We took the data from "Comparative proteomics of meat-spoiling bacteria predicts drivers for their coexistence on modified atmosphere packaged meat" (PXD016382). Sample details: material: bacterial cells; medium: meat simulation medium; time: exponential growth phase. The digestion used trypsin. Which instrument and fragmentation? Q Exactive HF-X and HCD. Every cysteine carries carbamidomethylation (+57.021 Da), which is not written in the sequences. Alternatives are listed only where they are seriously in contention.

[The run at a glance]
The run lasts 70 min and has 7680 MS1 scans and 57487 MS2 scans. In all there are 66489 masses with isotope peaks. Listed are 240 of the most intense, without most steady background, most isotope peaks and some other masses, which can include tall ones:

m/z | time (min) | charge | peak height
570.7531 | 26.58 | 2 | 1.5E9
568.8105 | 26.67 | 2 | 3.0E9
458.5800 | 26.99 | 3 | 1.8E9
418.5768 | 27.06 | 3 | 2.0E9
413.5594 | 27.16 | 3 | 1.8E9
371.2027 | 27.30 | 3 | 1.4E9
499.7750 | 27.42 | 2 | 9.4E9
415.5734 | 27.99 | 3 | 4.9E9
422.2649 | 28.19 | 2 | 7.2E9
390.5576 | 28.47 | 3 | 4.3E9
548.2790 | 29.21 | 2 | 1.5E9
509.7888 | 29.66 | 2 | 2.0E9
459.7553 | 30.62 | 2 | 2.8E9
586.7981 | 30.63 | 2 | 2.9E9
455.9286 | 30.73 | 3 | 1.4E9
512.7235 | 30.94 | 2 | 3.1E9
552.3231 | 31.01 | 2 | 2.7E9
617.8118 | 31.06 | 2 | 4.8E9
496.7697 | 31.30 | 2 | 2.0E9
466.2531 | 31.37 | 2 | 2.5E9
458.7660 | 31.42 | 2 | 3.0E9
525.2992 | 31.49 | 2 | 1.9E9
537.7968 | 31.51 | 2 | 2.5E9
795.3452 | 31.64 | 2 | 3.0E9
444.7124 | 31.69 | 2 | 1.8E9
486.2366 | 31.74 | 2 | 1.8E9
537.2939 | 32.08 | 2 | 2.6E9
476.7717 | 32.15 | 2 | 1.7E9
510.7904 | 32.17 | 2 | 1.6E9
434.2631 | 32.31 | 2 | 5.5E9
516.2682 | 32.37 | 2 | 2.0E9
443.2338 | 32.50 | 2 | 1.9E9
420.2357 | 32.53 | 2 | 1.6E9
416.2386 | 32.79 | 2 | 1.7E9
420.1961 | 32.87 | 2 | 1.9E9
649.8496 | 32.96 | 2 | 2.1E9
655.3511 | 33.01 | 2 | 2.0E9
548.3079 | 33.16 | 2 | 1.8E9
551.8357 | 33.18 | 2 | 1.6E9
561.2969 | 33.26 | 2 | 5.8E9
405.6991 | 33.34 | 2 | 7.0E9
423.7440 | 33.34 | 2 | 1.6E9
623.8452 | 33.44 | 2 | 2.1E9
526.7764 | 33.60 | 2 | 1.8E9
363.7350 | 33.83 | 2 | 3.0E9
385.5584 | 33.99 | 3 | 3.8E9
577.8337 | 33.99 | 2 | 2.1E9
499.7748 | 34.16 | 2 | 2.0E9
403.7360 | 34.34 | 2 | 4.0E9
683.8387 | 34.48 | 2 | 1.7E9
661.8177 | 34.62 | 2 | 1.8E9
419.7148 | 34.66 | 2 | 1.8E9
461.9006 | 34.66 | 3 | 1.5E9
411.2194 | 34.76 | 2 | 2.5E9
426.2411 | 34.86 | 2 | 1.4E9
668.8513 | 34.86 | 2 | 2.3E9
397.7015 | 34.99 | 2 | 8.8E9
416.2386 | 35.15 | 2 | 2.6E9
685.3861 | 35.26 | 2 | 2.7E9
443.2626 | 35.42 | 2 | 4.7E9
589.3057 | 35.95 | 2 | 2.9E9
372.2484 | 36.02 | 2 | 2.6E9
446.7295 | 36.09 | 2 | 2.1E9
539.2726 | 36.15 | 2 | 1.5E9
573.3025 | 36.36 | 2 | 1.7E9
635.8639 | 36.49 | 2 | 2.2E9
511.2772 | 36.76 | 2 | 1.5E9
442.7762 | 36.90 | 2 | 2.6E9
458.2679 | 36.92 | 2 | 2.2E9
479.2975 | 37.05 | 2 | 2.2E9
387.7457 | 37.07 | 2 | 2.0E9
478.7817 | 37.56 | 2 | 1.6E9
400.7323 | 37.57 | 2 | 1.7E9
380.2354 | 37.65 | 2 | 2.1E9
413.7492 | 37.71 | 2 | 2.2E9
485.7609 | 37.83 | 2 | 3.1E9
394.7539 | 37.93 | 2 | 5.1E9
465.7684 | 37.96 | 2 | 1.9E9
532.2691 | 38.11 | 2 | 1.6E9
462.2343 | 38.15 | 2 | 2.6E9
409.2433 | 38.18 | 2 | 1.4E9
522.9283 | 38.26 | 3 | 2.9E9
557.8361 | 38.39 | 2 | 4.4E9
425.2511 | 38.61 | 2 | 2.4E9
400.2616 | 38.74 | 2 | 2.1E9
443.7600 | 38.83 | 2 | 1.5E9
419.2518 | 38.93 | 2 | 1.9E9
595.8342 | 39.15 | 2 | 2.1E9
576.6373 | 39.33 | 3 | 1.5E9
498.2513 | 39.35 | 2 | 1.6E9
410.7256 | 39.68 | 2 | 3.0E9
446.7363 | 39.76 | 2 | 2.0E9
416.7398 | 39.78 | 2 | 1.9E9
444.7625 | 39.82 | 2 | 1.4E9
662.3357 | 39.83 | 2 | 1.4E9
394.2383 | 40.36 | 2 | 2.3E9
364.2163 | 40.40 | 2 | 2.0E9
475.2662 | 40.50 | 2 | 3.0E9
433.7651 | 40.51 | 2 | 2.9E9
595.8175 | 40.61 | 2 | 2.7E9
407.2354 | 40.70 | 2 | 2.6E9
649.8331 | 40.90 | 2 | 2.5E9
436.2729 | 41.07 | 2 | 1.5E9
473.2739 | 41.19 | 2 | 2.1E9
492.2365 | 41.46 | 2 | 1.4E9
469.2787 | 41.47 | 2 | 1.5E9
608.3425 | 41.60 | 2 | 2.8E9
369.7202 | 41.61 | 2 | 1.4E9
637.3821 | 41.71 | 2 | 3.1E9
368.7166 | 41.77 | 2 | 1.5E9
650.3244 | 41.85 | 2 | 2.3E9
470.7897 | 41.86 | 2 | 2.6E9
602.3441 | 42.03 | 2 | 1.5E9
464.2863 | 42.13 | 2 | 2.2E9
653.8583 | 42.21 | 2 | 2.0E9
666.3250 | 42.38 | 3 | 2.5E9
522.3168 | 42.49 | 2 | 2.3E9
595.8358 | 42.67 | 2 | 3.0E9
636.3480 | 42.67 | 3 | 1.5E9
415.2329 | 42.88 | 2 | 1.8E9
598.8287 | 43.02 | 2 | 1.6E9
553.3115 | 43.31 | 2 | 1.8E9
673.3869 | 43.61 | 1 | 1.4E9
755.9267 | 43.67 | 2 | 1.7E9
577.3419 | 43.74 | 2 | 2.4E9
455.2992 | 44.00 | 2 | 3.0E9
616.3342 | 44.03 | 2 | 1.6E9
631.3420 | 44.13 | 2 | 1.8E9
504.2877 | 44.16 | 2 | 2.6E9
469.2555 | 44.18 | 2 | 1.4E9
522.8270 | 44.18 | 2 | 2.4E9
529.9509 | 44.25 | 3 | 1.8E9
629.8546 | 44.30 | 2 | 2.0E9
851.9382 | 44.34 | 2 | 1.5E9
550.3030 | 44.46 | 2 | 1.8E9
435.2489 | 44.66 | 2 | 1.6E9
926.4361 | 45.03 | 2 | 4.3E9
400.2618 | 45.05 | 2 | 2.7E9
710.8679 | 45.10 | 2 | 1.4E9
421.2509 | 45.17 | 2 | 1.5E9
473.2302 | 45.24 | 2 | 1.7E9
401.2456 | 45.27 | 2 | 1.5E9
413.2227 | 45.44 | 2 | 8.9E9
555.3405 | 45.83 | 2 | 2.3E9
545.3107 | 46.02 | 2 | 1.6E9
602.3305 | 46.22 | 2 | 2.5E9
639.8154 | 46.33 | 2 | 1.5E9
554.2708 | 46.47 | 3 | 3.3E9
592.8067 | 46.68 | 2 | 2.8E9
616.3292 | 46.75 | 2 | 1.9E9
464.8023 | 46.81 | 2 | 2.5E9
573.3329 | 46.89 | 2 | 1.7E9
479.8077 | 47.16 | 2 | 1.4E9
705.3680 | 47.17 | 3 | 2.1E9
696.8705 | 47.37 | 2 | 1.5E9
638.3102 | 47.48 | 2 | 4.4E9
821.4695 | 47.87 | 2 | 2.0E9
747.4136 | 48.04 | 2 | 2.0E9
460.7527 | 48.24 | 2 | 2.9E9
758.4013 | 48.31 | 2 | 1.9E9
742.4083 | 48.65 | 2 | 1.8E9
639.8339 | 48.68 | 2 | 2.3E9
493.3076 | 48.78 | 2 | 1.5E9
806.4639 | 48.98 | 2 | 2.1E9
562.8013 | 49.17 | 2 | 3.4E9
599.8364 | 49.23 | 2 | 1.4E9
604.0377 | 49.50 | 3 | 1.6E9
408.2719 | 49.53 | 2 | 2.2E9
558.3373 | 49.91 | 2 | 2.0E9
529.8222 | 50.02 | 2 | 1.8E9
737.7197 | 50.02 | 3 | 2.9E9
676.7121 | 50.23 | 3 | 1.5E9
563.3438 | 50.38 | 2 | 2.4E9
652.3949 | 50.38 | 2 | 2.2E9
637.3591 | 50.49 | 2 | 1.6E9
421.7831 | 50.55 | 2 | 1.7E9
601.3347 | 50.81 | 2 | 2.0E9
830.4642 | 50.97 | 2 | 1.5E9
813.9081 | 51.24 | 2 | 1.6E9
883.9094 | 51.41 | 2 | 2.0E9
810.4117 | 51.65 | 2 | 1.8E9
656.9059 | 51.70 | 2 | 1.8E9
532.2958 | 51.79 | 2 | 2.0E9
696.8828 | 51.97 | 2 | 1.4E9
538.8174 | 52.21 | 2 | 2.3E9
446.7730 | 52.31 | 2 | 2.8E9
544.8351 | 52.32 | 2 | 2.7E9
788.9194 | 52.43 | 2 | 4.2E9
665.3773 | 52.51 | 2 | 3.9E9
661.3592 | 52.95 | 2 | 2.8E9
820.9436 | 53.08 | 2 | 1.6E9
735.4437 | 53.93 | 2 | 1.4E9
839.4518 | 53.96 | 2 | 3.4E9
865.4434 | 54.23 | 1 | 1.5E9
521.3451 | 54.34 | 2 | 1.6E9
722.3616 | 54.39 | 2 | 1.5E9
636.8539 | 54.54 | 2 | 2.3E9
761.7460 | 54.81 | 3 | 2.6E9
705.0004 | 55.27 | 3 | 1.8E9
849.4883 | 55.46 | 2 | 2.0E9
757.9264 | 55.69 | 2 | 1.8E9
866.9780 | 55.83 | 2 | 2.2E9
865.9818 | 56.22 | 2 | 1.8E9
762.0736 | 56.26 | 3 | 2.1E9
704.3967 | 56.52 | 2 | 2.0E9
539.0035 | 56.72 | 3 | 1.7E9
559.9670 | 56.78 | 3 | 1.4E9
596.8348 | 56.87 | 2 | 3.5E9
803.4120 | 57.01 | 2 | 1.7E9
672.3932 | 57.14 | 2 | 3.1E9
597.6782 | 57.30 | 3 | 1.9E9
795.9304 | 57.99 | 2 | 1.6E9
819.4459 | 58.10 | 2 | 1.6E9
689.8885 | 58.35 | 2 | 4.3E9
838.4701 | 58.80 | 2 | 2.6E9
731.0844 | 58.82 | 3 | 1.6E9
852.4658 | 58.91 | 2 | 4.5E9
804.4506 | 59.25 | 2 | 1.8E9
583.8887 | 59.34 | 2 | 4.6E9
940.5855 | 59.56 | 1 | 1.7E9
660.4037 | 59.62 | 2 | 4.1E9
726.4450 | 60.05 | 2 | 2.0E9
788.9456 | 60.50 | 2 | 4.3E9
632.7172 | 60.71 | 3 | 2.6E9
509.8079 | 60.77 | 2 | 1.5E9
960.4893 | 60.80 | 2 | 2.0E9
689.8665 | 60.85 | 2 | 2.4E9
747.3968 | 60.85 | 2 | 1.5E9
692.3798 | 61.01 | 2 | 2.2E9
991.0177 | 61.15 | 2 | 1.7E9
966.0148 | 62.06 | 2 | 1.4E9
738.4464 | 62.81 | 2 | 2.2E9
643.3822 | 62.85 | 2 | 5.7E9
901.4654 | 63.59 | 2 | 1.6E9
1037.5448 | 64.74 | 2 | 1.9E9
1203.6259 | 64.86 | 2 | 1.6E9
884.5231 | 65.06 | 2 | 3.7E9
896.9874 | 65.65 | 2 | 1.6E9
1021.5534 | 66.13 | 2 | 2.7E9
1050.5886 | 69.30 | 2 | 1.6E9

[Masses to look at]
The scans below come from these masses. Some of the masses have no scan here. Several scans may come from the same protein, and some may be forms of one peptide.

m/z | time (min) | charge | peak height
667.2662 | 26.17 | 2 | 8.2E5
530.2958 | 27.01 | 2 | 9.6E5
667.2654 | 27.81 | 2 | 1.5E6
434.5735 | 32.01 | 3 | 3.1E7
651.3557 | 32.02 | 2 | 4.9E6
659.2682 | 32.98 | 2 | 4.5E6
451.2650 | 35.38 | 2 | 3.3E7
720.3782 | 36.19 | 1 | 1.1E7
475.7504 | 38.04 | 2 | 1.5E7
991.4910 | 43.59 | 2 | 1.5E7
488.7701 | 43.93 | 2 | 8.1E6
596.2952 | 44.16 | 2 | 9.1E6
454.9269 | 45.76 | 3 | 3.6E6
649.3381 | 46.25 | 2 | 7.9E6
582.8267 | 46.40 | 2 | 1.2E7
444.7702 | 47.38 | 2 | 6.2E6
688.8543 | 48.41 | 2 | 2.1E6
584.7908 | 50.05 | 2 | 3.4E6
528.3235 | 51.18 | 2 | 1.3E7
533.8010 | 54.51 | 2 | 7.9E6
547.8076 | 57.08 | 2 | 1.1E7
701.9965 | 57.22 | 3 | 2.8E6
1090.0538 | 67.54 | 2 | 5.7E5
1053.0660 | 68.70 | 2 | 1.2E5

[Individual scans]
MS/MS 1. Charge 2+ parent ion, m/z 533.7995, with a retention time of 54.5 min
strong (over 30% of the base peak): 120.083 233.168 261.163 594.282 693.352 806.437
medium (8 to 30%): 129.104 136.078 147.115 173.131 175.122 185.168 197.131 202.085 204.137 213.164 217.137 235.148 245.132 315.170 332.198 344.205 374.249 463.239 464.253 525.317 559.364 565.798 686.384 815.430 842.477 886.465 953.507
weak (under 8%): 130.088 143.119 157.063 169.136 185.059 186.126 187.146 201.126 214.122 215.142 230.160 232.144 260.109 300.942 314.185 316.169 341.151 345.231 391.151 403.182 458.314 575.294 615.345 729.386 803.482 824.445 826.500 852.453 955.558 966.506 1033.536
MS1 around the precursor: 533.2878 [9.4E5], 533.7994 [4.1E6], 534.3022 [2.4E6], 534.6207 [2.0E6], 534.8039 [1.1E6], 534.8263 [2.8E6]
Leading candidate: IFLVMMQGK (confident, 99%)
Marked peaks:
  120.083 F immonium
  129.104 y1-H2O+
  130.088 y1-NH3+
  147.115 y1+
  185.168 LV-CO internal
  186.126 y2-H2O+
  204.137 y2+
  213.164 LV internal
  233.168 a2+
  260.109 MQ internal
  261.163 b2+
  314.185 y3-H2O+
  315.170 y3-NH3+
  332.198 y3+
  344.205 LVM internal
  374.249 b3+
  391.151 MMQ internal
  463.239 y4+
  594.282 y5+
  693.352 y6+
  806.437 y7+
  953.507 y8+

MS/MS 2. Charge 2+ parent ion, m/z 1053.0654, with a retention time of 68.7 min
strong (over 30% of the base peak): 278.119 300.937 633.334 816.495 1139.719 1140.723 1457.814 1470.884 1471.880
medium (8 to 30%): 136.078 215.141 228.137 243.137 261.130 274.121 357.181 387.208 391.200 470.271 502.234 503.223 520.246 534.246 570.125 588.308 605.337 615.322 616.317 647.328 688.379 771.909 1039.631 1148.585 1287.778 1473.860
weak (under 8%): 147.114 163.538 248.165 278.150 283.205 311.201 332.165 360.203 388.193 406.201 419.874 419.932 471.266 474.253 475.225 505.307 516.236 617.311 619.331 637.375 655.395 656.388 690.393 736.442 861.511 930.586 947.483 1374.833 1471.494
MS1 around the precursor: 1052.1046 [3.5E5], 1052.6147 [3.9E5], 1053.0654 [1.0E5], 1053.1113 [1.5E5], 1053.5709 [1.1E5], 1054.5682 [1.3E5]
Leading candidate: SWIM[Oxidation]IPVIGQFQPAELMK with an M+1 precursor (likely, 80%)
Marked peaks:
  147.114 y1+
  261.130 y2-NH3+
  274.121 b2+
  278.150 y2+
  387.208 b3+
  516.236 b4-H2O+
  534.246 b4+
  619.331 a5+
  647.328 b5+
  688.379 y6+
  1148.585 y10+
  1457.814 y13+

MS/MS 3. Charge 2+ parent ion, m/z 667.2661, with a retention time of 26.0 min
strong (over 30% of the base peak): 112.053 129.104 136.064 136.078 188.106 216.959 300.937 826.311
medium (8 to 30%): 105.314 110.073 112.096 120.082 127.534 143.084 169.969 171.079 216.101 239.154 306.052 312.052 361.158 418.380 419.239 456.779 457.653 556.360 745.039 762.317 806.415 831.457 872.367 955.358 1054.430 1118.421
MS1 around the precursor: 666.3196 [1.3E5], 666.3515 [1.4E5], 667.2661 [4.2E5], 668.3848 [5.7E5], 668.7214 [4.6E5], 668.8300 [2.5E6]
Leading candidate: NTYEGMDDM[Oxidation]NK (possible, 50%); else NTYEGM[Oxidation]DDMNK (possible, 40%)
Marked peaks under the best match:
  136.078 Y immonium
  188.106 a2+
  216.101 b2+
  361.158 b3-H2O+
  826.311 y7+
  955.358 y8+
  1118.421 y9+

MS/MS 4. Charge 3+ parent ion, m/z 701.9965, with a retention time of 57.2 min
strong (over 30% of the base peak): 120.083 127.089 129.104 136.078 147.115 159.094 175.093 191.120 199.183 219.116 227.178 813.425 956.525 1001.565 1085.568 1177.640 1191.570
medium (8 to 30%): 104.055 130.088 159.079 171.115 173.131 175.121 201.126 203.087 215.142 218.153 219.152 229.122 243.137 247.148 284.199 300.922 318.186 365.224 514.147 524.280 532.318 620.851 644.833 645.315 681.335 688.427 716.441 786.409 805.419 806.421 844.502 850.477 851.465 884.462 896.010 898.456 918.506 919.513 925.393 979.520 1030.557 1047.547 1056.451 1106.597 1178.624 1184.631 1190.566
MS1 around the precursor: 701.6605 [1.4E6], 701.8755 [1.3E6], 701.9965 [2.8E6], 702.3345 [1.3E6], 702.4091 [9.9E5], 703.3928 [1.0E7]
Leading candidate: AMWDNHVAMYAGDYLFAK with an M+1 precursor (probable, 90%)
Marked peaks:
  104.055 M immonium
  120.083 F immonium
  129.104 y1-H2O+
  130.088 y1-NH3+
  136.078 Y immonium
  147.115 y1+
  159.094 W immonium
  175.093 a2+
  201.126 y2-NH3+
  203.087 b2+
  218.153 y2+
  365.224 y3+
  813.425 y7+
  884.462 y8+
  1056.451 b9+

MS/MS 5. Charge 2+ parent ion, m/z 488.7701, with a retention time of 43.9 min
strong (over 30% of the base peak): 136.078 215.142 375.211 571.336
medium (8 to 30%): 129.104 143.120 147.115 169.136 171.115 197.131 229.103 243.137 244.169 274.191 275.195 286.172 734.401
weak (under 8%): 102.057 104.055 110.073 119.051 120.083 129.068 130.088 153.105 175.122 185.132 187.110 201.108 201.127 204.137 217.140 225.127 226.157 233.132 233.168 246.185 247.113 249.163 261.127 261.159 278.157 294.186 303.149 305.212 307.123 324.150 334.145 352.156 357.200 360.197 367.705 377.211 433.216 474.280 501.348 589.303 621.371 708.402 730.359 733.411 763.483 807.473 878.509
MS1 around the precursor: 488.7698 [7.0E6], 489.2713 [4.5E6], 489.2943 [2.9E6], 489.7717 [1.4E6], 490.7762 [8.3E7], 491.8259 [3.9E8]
Leading candidate: ELYPVPMK (confident, 99%)
Marked peaks:
  102.057 a1+
  104.055 M immonium
  129.104 y1-H2O+
  130.088 y1-NH3+
  136.078 Y immonium
  147.115 y1+
  169.136 PV-CO internal
  197.131 PV internal
  201.108 PM-CO internal
  215.142 a2+
  225.127 b2-H2O+
  229.103 PM internal
  233.132 YP-CO internal
  243.137 b2+
  261.127 YP internal
  278.157 y2+
  286.172 y5++
  294.186 PVP internal
  357.200 y3-H2O+
  360.197 YPV internal
  367.705 y6++
  375.211 y3+
  474.280 y4+
  571.336 y5+
  734.401 y6+

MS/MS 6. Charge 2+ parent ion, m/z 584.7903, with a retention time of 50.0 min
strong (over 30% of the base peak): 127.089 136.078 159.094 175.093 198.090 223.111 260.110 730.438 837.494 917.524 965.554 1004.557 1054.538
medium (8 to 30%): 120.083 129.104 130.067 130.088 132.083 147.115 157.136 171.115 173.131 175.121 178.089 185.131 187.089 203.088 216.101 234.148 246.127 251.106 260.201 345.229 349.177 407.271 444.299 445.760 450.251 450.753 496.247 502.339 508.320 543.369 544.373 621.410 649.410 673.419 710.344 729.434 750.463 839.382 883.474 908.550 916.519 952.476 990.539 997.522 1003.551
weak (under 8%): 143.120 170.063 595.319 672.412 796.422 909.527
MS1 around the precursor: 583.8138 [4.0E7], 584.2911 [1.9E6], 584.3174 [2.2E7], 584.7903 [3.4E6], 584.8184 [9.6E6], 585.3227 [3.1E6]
Leading candidate: GSALEDVFDSK with an M+1 precursor (probable, 90%)
Marked peaks:
  120.083 F immonium
  129.104 y1-H2O+
  130.088 y1-NH3+
  147.115 y1+
  198.090 b3-H2O+
  216.101 b3+
  234.148 y2+
  349.177 y3+
  496.247 y4+
  595.319 y5+
  710.344 y6+
  839.382 y7+
  952.476 y8+

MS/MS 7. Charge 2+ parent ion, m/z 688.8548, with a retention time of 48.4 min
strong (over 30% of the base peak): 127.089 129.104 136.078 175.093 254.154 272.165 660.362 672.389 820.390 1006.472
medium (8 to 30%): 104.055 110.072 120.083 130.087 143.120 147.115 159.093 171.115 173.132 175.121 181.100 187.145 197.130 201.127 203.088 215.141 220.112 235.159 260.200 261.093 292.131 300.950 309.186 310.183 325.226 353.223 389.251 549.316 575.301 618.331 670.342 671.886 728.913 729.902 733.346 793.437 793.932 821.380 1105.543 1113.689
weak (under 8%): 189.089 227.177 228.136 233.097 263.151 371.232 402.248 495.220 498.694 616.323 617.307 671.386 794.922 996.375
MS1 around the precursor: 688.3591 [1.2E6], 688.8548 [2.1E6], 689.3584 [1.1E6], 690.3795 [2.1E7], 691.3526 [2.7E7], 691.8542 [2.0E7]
Leading candidate: GLTVWSDNDITR (confident, 99%)
Marked peaks:
  143.120 a2+
  159.093 W immonium
  171.115 b2+
  175.121 y1+
  254.154 b3-H2O+
  272.165 b3+
  353.223 b4-H2O+
  371.232 b4+
  389.251 y3+
  495.220 y8-NH3++
  618.331 y5+
  733.346 y6+
  820.390 y7+
  1006.472 y8+
  1105.543 y9+

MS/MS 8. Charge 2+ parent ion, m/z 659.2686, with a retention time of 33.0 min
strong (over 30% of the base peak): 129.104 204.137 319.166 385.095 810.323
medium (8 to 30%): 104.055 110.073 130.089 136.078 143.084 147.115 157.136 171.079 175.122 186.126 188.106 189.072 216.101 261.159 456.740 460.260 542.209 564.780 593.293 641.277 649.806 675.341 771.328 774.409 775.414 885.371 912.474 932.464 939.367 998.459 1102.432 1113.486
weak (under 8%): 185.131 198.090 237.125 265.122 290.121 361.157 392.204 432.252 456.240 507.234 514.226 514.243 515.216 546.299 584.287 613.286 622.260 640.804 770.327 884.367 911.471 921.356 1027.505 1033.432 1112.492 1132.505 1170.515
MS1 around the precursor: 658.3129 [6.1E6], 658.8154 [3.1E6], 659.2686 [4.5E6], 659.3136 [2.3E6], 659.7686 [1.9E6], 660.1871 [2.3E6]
Leading candidate: NTYEGMDDMNK (confident, 99%)
Marked peaks:
  104.055 M immonium
  129.104 y1-H2O+
  130.089 y1-NH3+
  136.078 Y immonium
  147.115 y1+
  188.106 a2+
  198.090 b2-H2O+
  216.101 b2+
  261.159 y2+
  361.157 b3-H2O+
  392.204 y3+
  507.234 y4+
  622.260 y5+
  810.323 y7+
  921.356 y8-H2O+
  939.367 y8+
  1102.432 y9+

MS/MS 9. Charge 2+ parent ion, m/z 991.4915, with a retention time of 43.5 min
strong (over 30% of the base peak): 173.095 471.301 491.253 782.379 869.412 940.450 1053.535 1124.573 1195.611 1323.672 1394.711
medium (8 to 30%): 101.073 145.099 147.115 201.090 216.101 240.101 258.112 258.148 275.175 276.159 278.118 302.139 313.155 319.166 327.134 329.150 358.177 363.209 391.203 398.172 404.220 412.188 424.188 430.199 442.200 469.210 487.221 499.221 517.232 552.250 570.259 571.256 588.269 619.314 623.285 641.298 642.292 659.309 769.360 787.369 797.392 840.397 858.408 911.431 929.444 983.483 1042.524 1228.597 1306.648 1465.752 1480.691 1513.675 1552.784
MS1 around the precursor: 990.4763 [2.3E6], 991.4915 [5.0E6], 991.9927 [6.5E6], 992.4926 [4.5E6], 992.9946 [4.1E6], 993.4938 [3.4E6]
Leading candidate: TAEQSAAQAALASYQSQEK (confident, 99%)
Marked peaks:
  101.073 Q immonium
  145.099 a2+
  147.115 y1+
  173.095 b2+
  201.090 AE internal
  216.101 QS internal
  240.101 EQ-H2O internal
  258.112 EQ internal
  258.148 y2-H2O+
  276.159 y2+
  302.139 b3+
  329.150 AEQ internal
  358.177 QSAA internal
  404.220 y3+
  412.188 b4-H2O+
  430.199 b4+
  491.253 y4+
  499.221 b5-H2O+
  517.232 b5+
  570.259 b6-H2O+
  588.269 b6+
  619.314 y5+
  641.298 b7-H2O+
  659.309 b7+
  769.360 b8-H2O+
  782.379 y6+
  787.369 b8+
  840.397 b9-H2O+
  858.408 b9+
  869.412 y7+
  911.431 b10-H2O+
  929.444 b10+
  940.450 y8+
  1042.524 b11+
  1053.535 y9+
  1124.573 y10+
  1195.611 y11+
  1306.648 y12-NH3+
  1323.672 y12+
  1394.711 y13+
  1465.752 y14+
  1552.784 y15+

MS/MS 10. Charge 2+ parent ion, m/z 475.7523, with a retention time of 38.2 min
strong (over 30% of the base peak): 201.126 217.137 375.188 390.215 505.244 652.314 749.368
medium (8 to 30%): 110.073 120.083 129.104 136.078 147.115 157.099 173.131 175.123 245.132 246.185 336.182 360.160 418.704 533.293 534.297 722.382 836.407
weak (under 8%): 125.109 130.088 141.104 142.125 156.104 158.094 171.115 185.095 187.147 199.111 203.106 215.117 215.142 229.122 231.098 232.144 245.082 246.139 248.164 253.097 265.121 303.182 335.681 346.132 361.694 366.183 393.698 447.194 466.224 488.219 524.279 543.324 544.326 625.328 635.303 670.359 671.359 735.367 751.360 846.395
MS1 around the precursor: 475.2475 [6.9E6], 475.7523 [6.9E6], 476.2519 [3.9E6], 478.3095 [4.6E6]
Leading candidate: ISPFDSAGR with an M+1 precursor (probable, 90%)
Marked peaks:
  120.083 F immonium
  157.099 SP-CO internal
  158.094 y1-NH3+
  173.131 a2+
  175.123 y1+
  185.095 SP internal
  201.126 b2+
  215.117 y2-NH3+
  217.137 PF-CO internal
  232.144 y2+
  245.132 PF internal
  303.182 y3+
  360.160 PFD internal
  366.183 y7-H2O++
  375.188 y7++
  390.215 y4+
  418.704 y8++
  447.194 SPFD internal
  488.219 y5-NH3+
  505.244 y5+
  652.314 y6+
  749.368 y7+
  836.407 y8+

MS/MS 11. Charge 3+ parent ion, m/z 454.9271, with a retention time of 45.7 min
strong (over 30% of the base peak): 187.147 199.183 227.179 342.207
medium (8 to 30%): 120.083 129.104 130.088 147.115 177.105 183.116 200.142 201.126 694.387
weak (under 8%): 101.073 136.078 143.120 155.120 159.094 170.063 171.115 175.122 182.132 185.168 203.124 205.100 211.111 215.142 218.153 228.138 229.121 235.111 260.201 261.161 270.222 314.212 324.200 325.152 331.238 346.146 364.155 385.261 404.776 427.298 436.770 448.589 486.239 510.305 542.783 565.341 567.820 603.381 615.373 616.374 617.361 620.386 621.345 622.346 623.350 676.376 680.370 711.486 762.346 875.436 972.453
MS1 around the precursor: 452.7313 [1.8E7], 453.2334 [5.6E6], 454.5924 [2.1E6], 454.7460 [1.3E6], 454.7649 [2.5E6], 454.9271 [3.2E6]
Leading candidate: QVDFVRDELIK with an M+1 precursor (confident, 99%)
Marked peaks:
  101.073 a1+
  120.083 F immonium
  129.104 y1-H2O+
  130.088 y1-NH3+
  147.115 y1+
  187.147 y3++
  200.142 a2+
  211.111 b2-NH3+
  228.138 b2+
  260.201 y2+
  325.152 b3-H2O+
  436.770 y7++
  448.589 precursor-H2O+++
  486.239 b8-H2O++
  510.305 y8++
  542.783 b9-H2O++
  567.820 y9++
  617.361 y5+
  972.453 b8-NH3+

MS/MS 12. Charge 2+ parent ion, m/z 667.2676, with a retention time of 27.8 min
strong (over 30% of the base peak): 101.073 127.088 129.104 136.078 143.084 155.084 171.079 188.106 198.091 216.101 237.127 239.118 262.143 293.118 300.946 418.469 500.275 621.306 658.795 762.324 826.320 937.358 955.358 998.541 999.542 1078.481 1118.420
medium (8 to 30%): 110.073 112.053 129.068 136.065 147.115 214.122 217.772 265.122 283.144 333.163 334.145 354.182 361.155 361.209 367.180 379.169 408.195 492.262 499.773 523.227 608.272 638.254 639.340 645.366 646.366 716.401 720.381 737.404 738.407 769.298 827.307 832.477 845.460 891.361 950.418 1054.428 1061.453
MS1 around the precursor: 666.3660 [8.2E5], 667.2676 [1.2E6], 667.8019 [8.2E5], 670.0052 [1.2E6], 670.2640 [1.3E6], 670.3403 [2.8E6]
Against scan 8, the neutral mass is about 16.00 Da heavier. Shared peaks include that scan's b2+ and y1+. Shifted by that mass: scan 8's y3+ to 408.195, y4+ to 523.227, y5+ to 638.254, y7+ to 826.320, y8+ to 955.358.
Leading candidate: NTYEGMDDM[Oxidation]NK (confident, 99%)
Marked peaks:
  129.104 y1-H2O+
  136.078 Y immonium
  147.115 y1+
  188.106 a2+
  198.091 b2-H2O+
  216.101 b2+
  361.155 b3-H2O+
  379.169 b3+
  408.195 y3+
  523.227 y4+
  638.254 y5+
  762.324 y7-CH4SO+
  769.298 y6+
  826.320 y7+
  891.361 y8-CH4SO+
  937.358 y8-H2O+
  955.358 y8+
  1054.428 y9-CH4SO+
  1118.420 y9+

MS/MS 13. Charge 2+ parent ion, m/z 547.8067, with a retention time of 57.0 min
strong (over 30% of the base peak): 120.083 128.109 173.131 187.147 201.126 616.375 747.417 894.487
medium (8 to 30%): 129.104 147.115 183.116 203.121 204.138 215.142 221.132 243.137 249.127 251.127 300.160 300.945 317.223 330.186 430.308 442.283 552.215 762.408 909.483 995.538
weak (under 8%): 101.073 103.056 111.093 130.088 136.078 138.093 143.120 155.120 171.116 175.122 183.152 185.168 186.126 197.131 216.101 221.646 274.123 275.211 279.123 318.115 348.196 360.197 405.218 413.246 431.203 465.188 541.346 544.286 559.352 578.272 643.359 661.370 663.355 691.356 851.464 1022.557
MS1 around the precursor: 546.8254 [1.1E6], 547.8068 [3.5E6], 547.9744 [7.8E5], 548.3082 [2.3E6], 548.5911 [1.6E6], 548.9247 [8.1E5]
Leading candidate: VTFMGELLGK (confident, 99%)
Marked peaks:
  120.083 F immonium
  129.104 y1-H2O+
  130.088 y1-NH3+
  143.120 LG-CO internal
  147.115 y1+
  171.116 LG internal
  173.131 a2+
  183.116 b2-H2O+
  186.126 y2-H2O+
  201.126 b2+
  204.138 y2+
  215.142 EL-CO internal
  221.132 TF-CO internal
  243.137 EL internal
  249.127 TF internal
  300.160 GEL internal
  317.223 y3+
  318.115 MGE internal
  330.186 b3-H2O+
  348.196 b3+
  413.246 GELL internal
  430.308 y4+
  431.203 MGEL internal
  465.188 FMGE internal
  541.346 y5-H2O+
  559.352 y5+
  616.375 y6+
  747.417 y7+
  894.487 y8+
  995.538 y9+

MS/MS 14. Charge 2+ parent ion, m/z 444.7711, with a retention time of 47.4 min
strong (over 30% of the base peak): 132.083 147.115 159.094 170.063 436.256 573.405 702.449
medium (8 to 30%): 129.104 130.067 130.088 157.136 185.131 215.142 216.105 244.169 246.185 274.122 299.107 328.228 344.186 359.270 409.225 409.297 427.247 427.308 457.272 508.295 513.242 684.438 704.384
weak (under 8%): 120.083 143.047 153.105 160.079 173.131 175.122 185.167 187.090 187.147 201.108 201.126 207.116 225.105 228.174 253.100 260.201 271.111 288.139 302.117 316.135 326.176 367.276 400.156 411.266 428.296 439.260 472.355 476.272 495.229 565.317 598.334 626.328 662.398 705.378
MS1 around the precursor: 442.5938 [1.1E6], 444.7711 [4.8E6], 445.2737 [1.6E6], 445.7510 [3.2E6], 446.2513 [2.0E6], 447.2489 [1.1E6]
Leading candidate: WETLIVK (confident, 99%)
Marked peaks:
  129.104 y1-H2O+
  130.088 y1-NH3+
  147.115 y1+
  159.094 W immonium
  228.174 y2-H2O+
  246.185 y2+
  288.139 a2+
  316.135 b2+
  326.176 ETL-H2O internal
  328.228 TLI internal
  344.186 ETL internal
  359.270 y3+
  436.256 precursor-NH3++
  457.272 ETLI internal
  472.355 y4+
  573.405 y5+
  684.438 y6-H2O+
  702.449 y6+

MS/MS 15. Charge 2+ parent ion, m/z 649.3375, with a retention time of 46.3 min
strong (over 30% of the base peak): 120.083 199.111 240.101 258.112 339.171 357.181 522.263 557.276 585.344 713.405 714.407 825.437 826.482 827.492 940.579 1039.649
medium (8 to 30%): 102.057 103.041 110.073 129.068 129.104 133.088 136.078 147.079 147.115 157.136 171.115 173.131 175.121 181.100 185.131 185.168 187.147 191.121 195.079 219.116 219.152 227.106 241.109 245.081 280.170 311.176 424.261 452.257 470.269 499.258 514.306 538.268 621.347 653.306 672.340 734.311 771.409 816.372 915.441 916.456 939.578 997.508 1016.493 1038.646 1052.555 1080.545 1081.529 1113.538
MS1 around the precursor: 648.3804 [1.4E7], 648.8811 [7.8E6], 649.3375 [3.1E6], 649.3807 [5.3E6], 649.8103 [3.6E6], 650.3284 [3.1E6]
Leading candidate: IAPTVYMPYDK (confident, 99%)
Marked peaks:
  129.104 y1-H2O+
  136.078 Y immonium
  147.115 y1+
  157.136 a2+
  185.131 b2+
  522.263 y4+
  557.276 y9++
  653.306 y5+
  816.372 y6+
  915.441 y7+
  1016.493 y8+
  1113.538 y9+
Another precursor seems to contribute: EQVIIQAPLER (2+, m/z 648.38): y1+ 175.121, b2+ 258.112, b3+ 357.181, b4+ 470.269, y4+ 514.306, y5+ 585.344, y6+ 713.405, y8+ 939.578, y9+ 1038.646

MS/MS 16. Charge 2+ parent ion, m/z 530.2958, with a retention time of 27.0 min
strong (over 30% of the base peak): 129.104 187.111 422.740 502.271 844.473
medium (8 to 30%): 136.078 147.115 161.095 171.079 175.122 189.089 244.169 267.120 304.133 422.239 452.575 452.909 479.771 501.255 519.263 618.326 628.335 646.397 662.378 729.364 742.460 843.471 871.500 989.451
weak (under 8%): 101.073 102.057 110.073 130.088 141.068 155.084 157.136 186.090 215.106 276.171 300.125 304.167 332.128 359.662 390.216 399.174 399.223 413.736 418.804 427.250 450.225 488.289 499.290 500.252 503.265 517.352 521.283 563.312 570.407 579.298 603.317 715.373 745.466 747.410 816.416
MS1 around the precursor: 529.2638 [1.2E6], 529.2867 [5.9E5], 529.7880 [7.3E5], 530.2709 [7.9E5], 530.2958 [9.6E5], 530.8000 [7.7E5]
Leading candidate: TSEGDVKVPK (confident, 99%)
Marked peaks:
  102.057 E immonium
  129.104 y1-H2O+
  130.088 y1-NH3+
  147.115 y1+
  161.095 a2+
  171.079 b2-H2O+
  189.089 b2+
  244.169 y2+
  300.125 b3-H2O+
  427.250 y8-H2O++
  479.771 y9++
  570.407 y5+
  742.460 y7+
  816.416 b8+
  871.500 y8+
Another precursor seems to contribute: GGAEVETLRK (2+, m/z 530.30): b3+ 186.090, y4+ 517.352, y5+ 646.397, y6+ 745.466

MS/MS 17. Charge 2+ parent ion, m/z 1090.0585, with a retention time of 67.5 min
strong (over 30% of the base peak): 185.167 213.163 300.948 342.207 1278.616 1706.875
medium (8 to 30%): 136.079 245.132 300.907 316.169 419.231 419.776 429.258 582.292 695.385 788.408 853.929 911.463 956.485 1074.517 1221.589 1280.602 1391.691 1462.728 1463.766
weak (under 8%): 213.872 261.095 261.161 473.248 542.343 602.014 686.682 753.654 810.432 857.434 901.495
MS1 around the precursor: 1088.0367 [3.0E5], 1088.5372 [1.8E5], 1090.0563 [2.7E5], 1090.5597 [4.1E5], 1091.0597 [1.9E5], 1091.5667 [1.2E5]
Leading candidate: LVEMPFALGFYTDLYSANK (confident, 99%)
Marked peaks:
  136.079 Y immonium
  185.167 a2+
  213.163 b2+
  245.132 PF internal
  261.095 EM internal
  261.161 y2+
  316.169 PFA internal
  342.207 b3+
  419.231 y4+
  429.258 PFAL internal
  473.248 b4+
  582.292 y5+
  695.385 y6+
  788.408 b7+
  853.929 y15++
  901.495 b8+
  911.463 y8+
  1074.517 y9+
  1221.589 y10+
  1278.616 y11+
  1391.691 y12+
  1462.728 y13+
  1706.875 y15+

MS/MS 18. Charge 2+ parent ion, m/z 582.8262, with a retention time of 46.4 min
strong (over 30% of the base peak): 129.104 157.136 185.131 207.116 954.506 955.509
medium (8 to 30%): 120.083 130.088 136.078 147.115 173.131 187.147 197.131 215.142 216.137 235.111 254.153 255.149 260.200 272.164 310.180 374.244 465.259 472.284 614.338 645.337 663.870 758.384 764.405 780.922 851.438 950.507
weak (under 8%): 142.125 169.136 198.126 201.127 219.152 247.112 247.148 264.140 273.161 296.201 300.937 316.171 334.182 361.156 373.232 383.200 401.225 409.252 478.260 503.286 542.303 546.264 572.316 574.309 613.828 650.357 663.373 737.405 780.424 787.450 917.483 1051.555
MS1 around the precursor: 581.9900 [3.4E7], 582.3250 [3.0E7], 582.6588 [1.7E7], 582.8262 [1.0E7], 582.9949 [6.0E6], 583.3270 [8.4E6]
Leading candidate: LTVSNFEGGLK (confident, 99%)
Marked peaks:
  120.083 F immonium
  129.104 y1-H2O+
  130.088 y1-NH3+
  147.115 y1+
  187.147 a2+
  197.131 b2-H2O+
  215.142 b2+
  260.200 y2+
  296.201 b3-H2O+
  374.244 y4+
  503.286 y5+
  574.309 precursor-NH3++
  645.337 b6-NH3+
  650.357 y6+
  764.405 y7+
  851.438 y8+
  950.507 y9+
  1051.555 y10+
Another precursor seems to contribute: AISFVGSKPVGEYVYK (3+, m/z 581.99): b2+ 185.131, b3+ 272.164, y2+ 310.180, y3+ 409.252, y4+ 572.316, y6+ 758.384, y8+ 954.506

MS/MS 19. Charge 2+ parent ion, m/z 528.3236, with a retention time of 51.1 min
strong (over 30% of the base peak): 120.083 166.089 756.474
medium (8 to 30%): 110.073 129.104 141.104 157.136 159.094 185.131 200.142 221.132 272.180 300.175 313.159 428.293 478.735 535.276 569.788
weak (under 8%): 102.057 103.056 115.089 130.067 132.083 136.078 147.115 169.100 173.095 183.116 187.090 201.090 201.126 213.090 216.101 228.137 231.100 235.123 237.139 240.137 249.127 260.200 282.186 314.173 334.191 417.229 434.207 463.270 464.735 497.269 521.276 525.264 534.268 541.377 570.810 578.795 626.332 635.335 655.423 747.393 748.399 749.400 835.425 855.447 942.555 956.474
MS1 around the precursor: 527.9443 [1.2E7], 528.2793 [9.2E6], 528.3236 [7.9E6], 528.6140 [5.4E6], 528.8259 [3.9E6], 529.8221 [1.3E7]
Leading candidate: IWTNLPAIK (confident, 99%)
Marked peaks:
  129.104 y1-H2O+
  147.115 y1+
  159.094 W immonium
  260.200 y2+
  272.180 a2+
  282.186 LPA internal
  300.175 b2+
  428.293 y4+
  463.270 y8-NH3++
  541.377 y5+
  655.423 y6+
  756.474 y7+
  942.555 y8+

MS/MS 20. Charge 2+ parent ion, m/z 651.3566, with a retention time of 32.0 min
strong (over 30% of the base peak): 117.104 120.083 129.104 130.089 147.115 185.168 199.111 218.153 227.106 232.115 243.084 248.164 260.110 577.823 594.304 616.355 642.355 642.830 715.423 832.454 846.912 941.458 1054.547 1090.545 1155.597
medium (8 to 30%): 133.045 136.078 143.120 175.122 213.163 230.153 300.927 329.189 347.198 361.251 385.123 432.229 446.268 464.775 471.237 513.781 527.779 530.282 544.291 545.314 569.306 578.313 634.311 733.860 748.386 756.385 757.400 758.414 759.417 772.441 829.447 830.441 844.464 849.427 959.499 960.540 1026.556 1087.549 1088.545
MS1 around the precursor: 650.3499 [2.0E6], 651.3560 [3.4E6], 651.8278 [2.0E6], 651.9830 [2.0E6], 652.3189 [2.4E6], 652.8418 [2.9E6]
Leading candidate: FPERPEGQLTK (confident, 99%)
Marked peaks:
  120.083 F immonium
  129.104 y1-H2O+
  130.089 y1-NH3+
  147.115 y1+
  230.153 y2-H2O+
  248.164 y2+
  329.189 y6-H2O++
  361.251 y3+
  464.775 y8++
  471.237 b8++
  527.779 b9++
  530.282 b4+
  569.306 y10-NH3++
  577.823 y10++
  642.355 precursor-H2O++
  756.385 b6+
  941.458 b8+
  1026.556 a9+
  1054.547 b9+
  1155.597 b10+
Another precursor seems to contribute: QSNEEVALQER (2+, m/z 651.83): y1+ 175.122, y3+ 432.229, y4+ 545.314, y5+ 616.355, y6+ 715.423, y7+ 844.464, y9+ 1087.549

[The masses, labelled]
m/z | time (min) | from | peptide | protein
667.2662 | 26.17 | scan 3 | NTYEGMDDM[Oxidation]NK (site uncertain) | Fe/B12 periplasmic-binding domain-containing protein (A0A1D2LUY3)
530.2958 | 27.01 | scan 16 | TSEGDVKVPK | Fe/B12 periplasmic-binding domain-containing protein (A0A1D2LUY3)
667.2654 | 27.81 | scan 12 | NTYEGMDDM[Oxidation]NK | Fe/B12 periplasmic-binding domain-containing protein (A0A1D2LUY3)
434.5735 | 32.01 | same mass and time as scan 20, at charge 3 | FPERPEGQLTK | rnc
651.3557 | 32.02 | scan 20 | FPERPEGQLTK | rnc
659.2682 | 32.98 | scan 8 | NTYEGMDDMNK | Fe/B12 periplasmic-binding domain-containing protein (A0A1D2LUY3)
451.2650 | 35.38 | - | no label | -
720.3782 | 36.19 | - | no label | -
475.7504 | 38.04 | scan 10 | ISPFDSAGR with an M+1 precursor | prfB
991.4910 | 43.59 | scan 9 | TAEQSAAQAALASYQSQEK | rnc
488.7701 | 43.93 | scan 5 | ELYPVPMK | ABC transporter (A0A1D2JTI7)
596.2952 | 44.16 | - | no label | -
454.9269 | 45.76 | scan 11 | QVDFVRDELIK with an M+1 precursor | Fe/B12 periplasmic-binding domain-containing protein (A0A1D2LUY3)
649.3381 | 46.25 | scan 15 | IAPTVYMPYDK | Fe/B12 periplasmic-binding domain-containing protein (A0A1D2LUY3)
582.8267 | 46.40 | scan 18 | LTVSNFEGGLK | Fe/B12 periplasmic-binding domain-containing protein (A0A1D2LUY3)
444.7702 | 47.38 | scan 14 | WETLIVK | ABC transporter (A0A1D2JTI7)
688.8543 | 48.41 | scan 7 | GLTVWSDNDITR | murJ
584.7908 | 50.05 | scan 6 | GSALEDVFDSK with an M+1 precursor | Fe/B12 periplasmic-binding domain-containing protein (A0A1D2LUY3)
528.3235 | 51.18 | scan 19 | IWTNLPAIK | Fe/B12 periplasmic-binding domain-containing protein (A0A1D2LUY3)
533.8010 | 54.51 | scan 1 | IFLVMMQGK | Rod shape-determining protein RodA (A0A1D2LX78)
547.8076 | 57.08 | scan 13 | VTFMGELLGK | Fe/B12 periplasmic-binding domain-containing protein (A0A1D2LUY3)
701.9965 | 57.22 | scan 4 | AMWDNHVAMYAGDYLFAK with an M+1 precursor | Heptaprenyl diphosphate synthase (A0A1D2L037)
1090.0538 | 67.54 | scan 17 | LVEMPFALGFYTDLYSANK | Fe/B12 periplasmic-binding domain-containing protein (A0A1D2LUY3)
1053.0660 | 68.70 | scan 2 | SWIM[Oxidation]IPVIGQFQPAELMK with an M+1 precursor (uncertain) | Rod shape-determining protein RodA (A0A1D2LX78), if the peptide is right

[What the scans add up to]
- Scans 3, 6, 8, 11, 12, 13, 15, 16, 17, 18 and 19: 9 peptides of Fe/B12 periplasmic-binding domain-containing protein (CNY62_04545, A0A1D2LUY3). These scans cover residues 43-52, 82-92, 130-140, 147-156, 186-196, 253-263, 266-274 and 278-307 of its 310 residues.
- Scans 5 and 14: 2 peptides of ABC transporter (CNY62_03295, A0A1D2JTI7). These scans cover residues 213-219 and 332-339 of its 403 residues.
- Scans 9 and 20: 2 peptides of Ribonuclease 3 (rnc, A0A1D2KVZ1). These scans cover residues 65-75 and 213-231 of its 233 residues.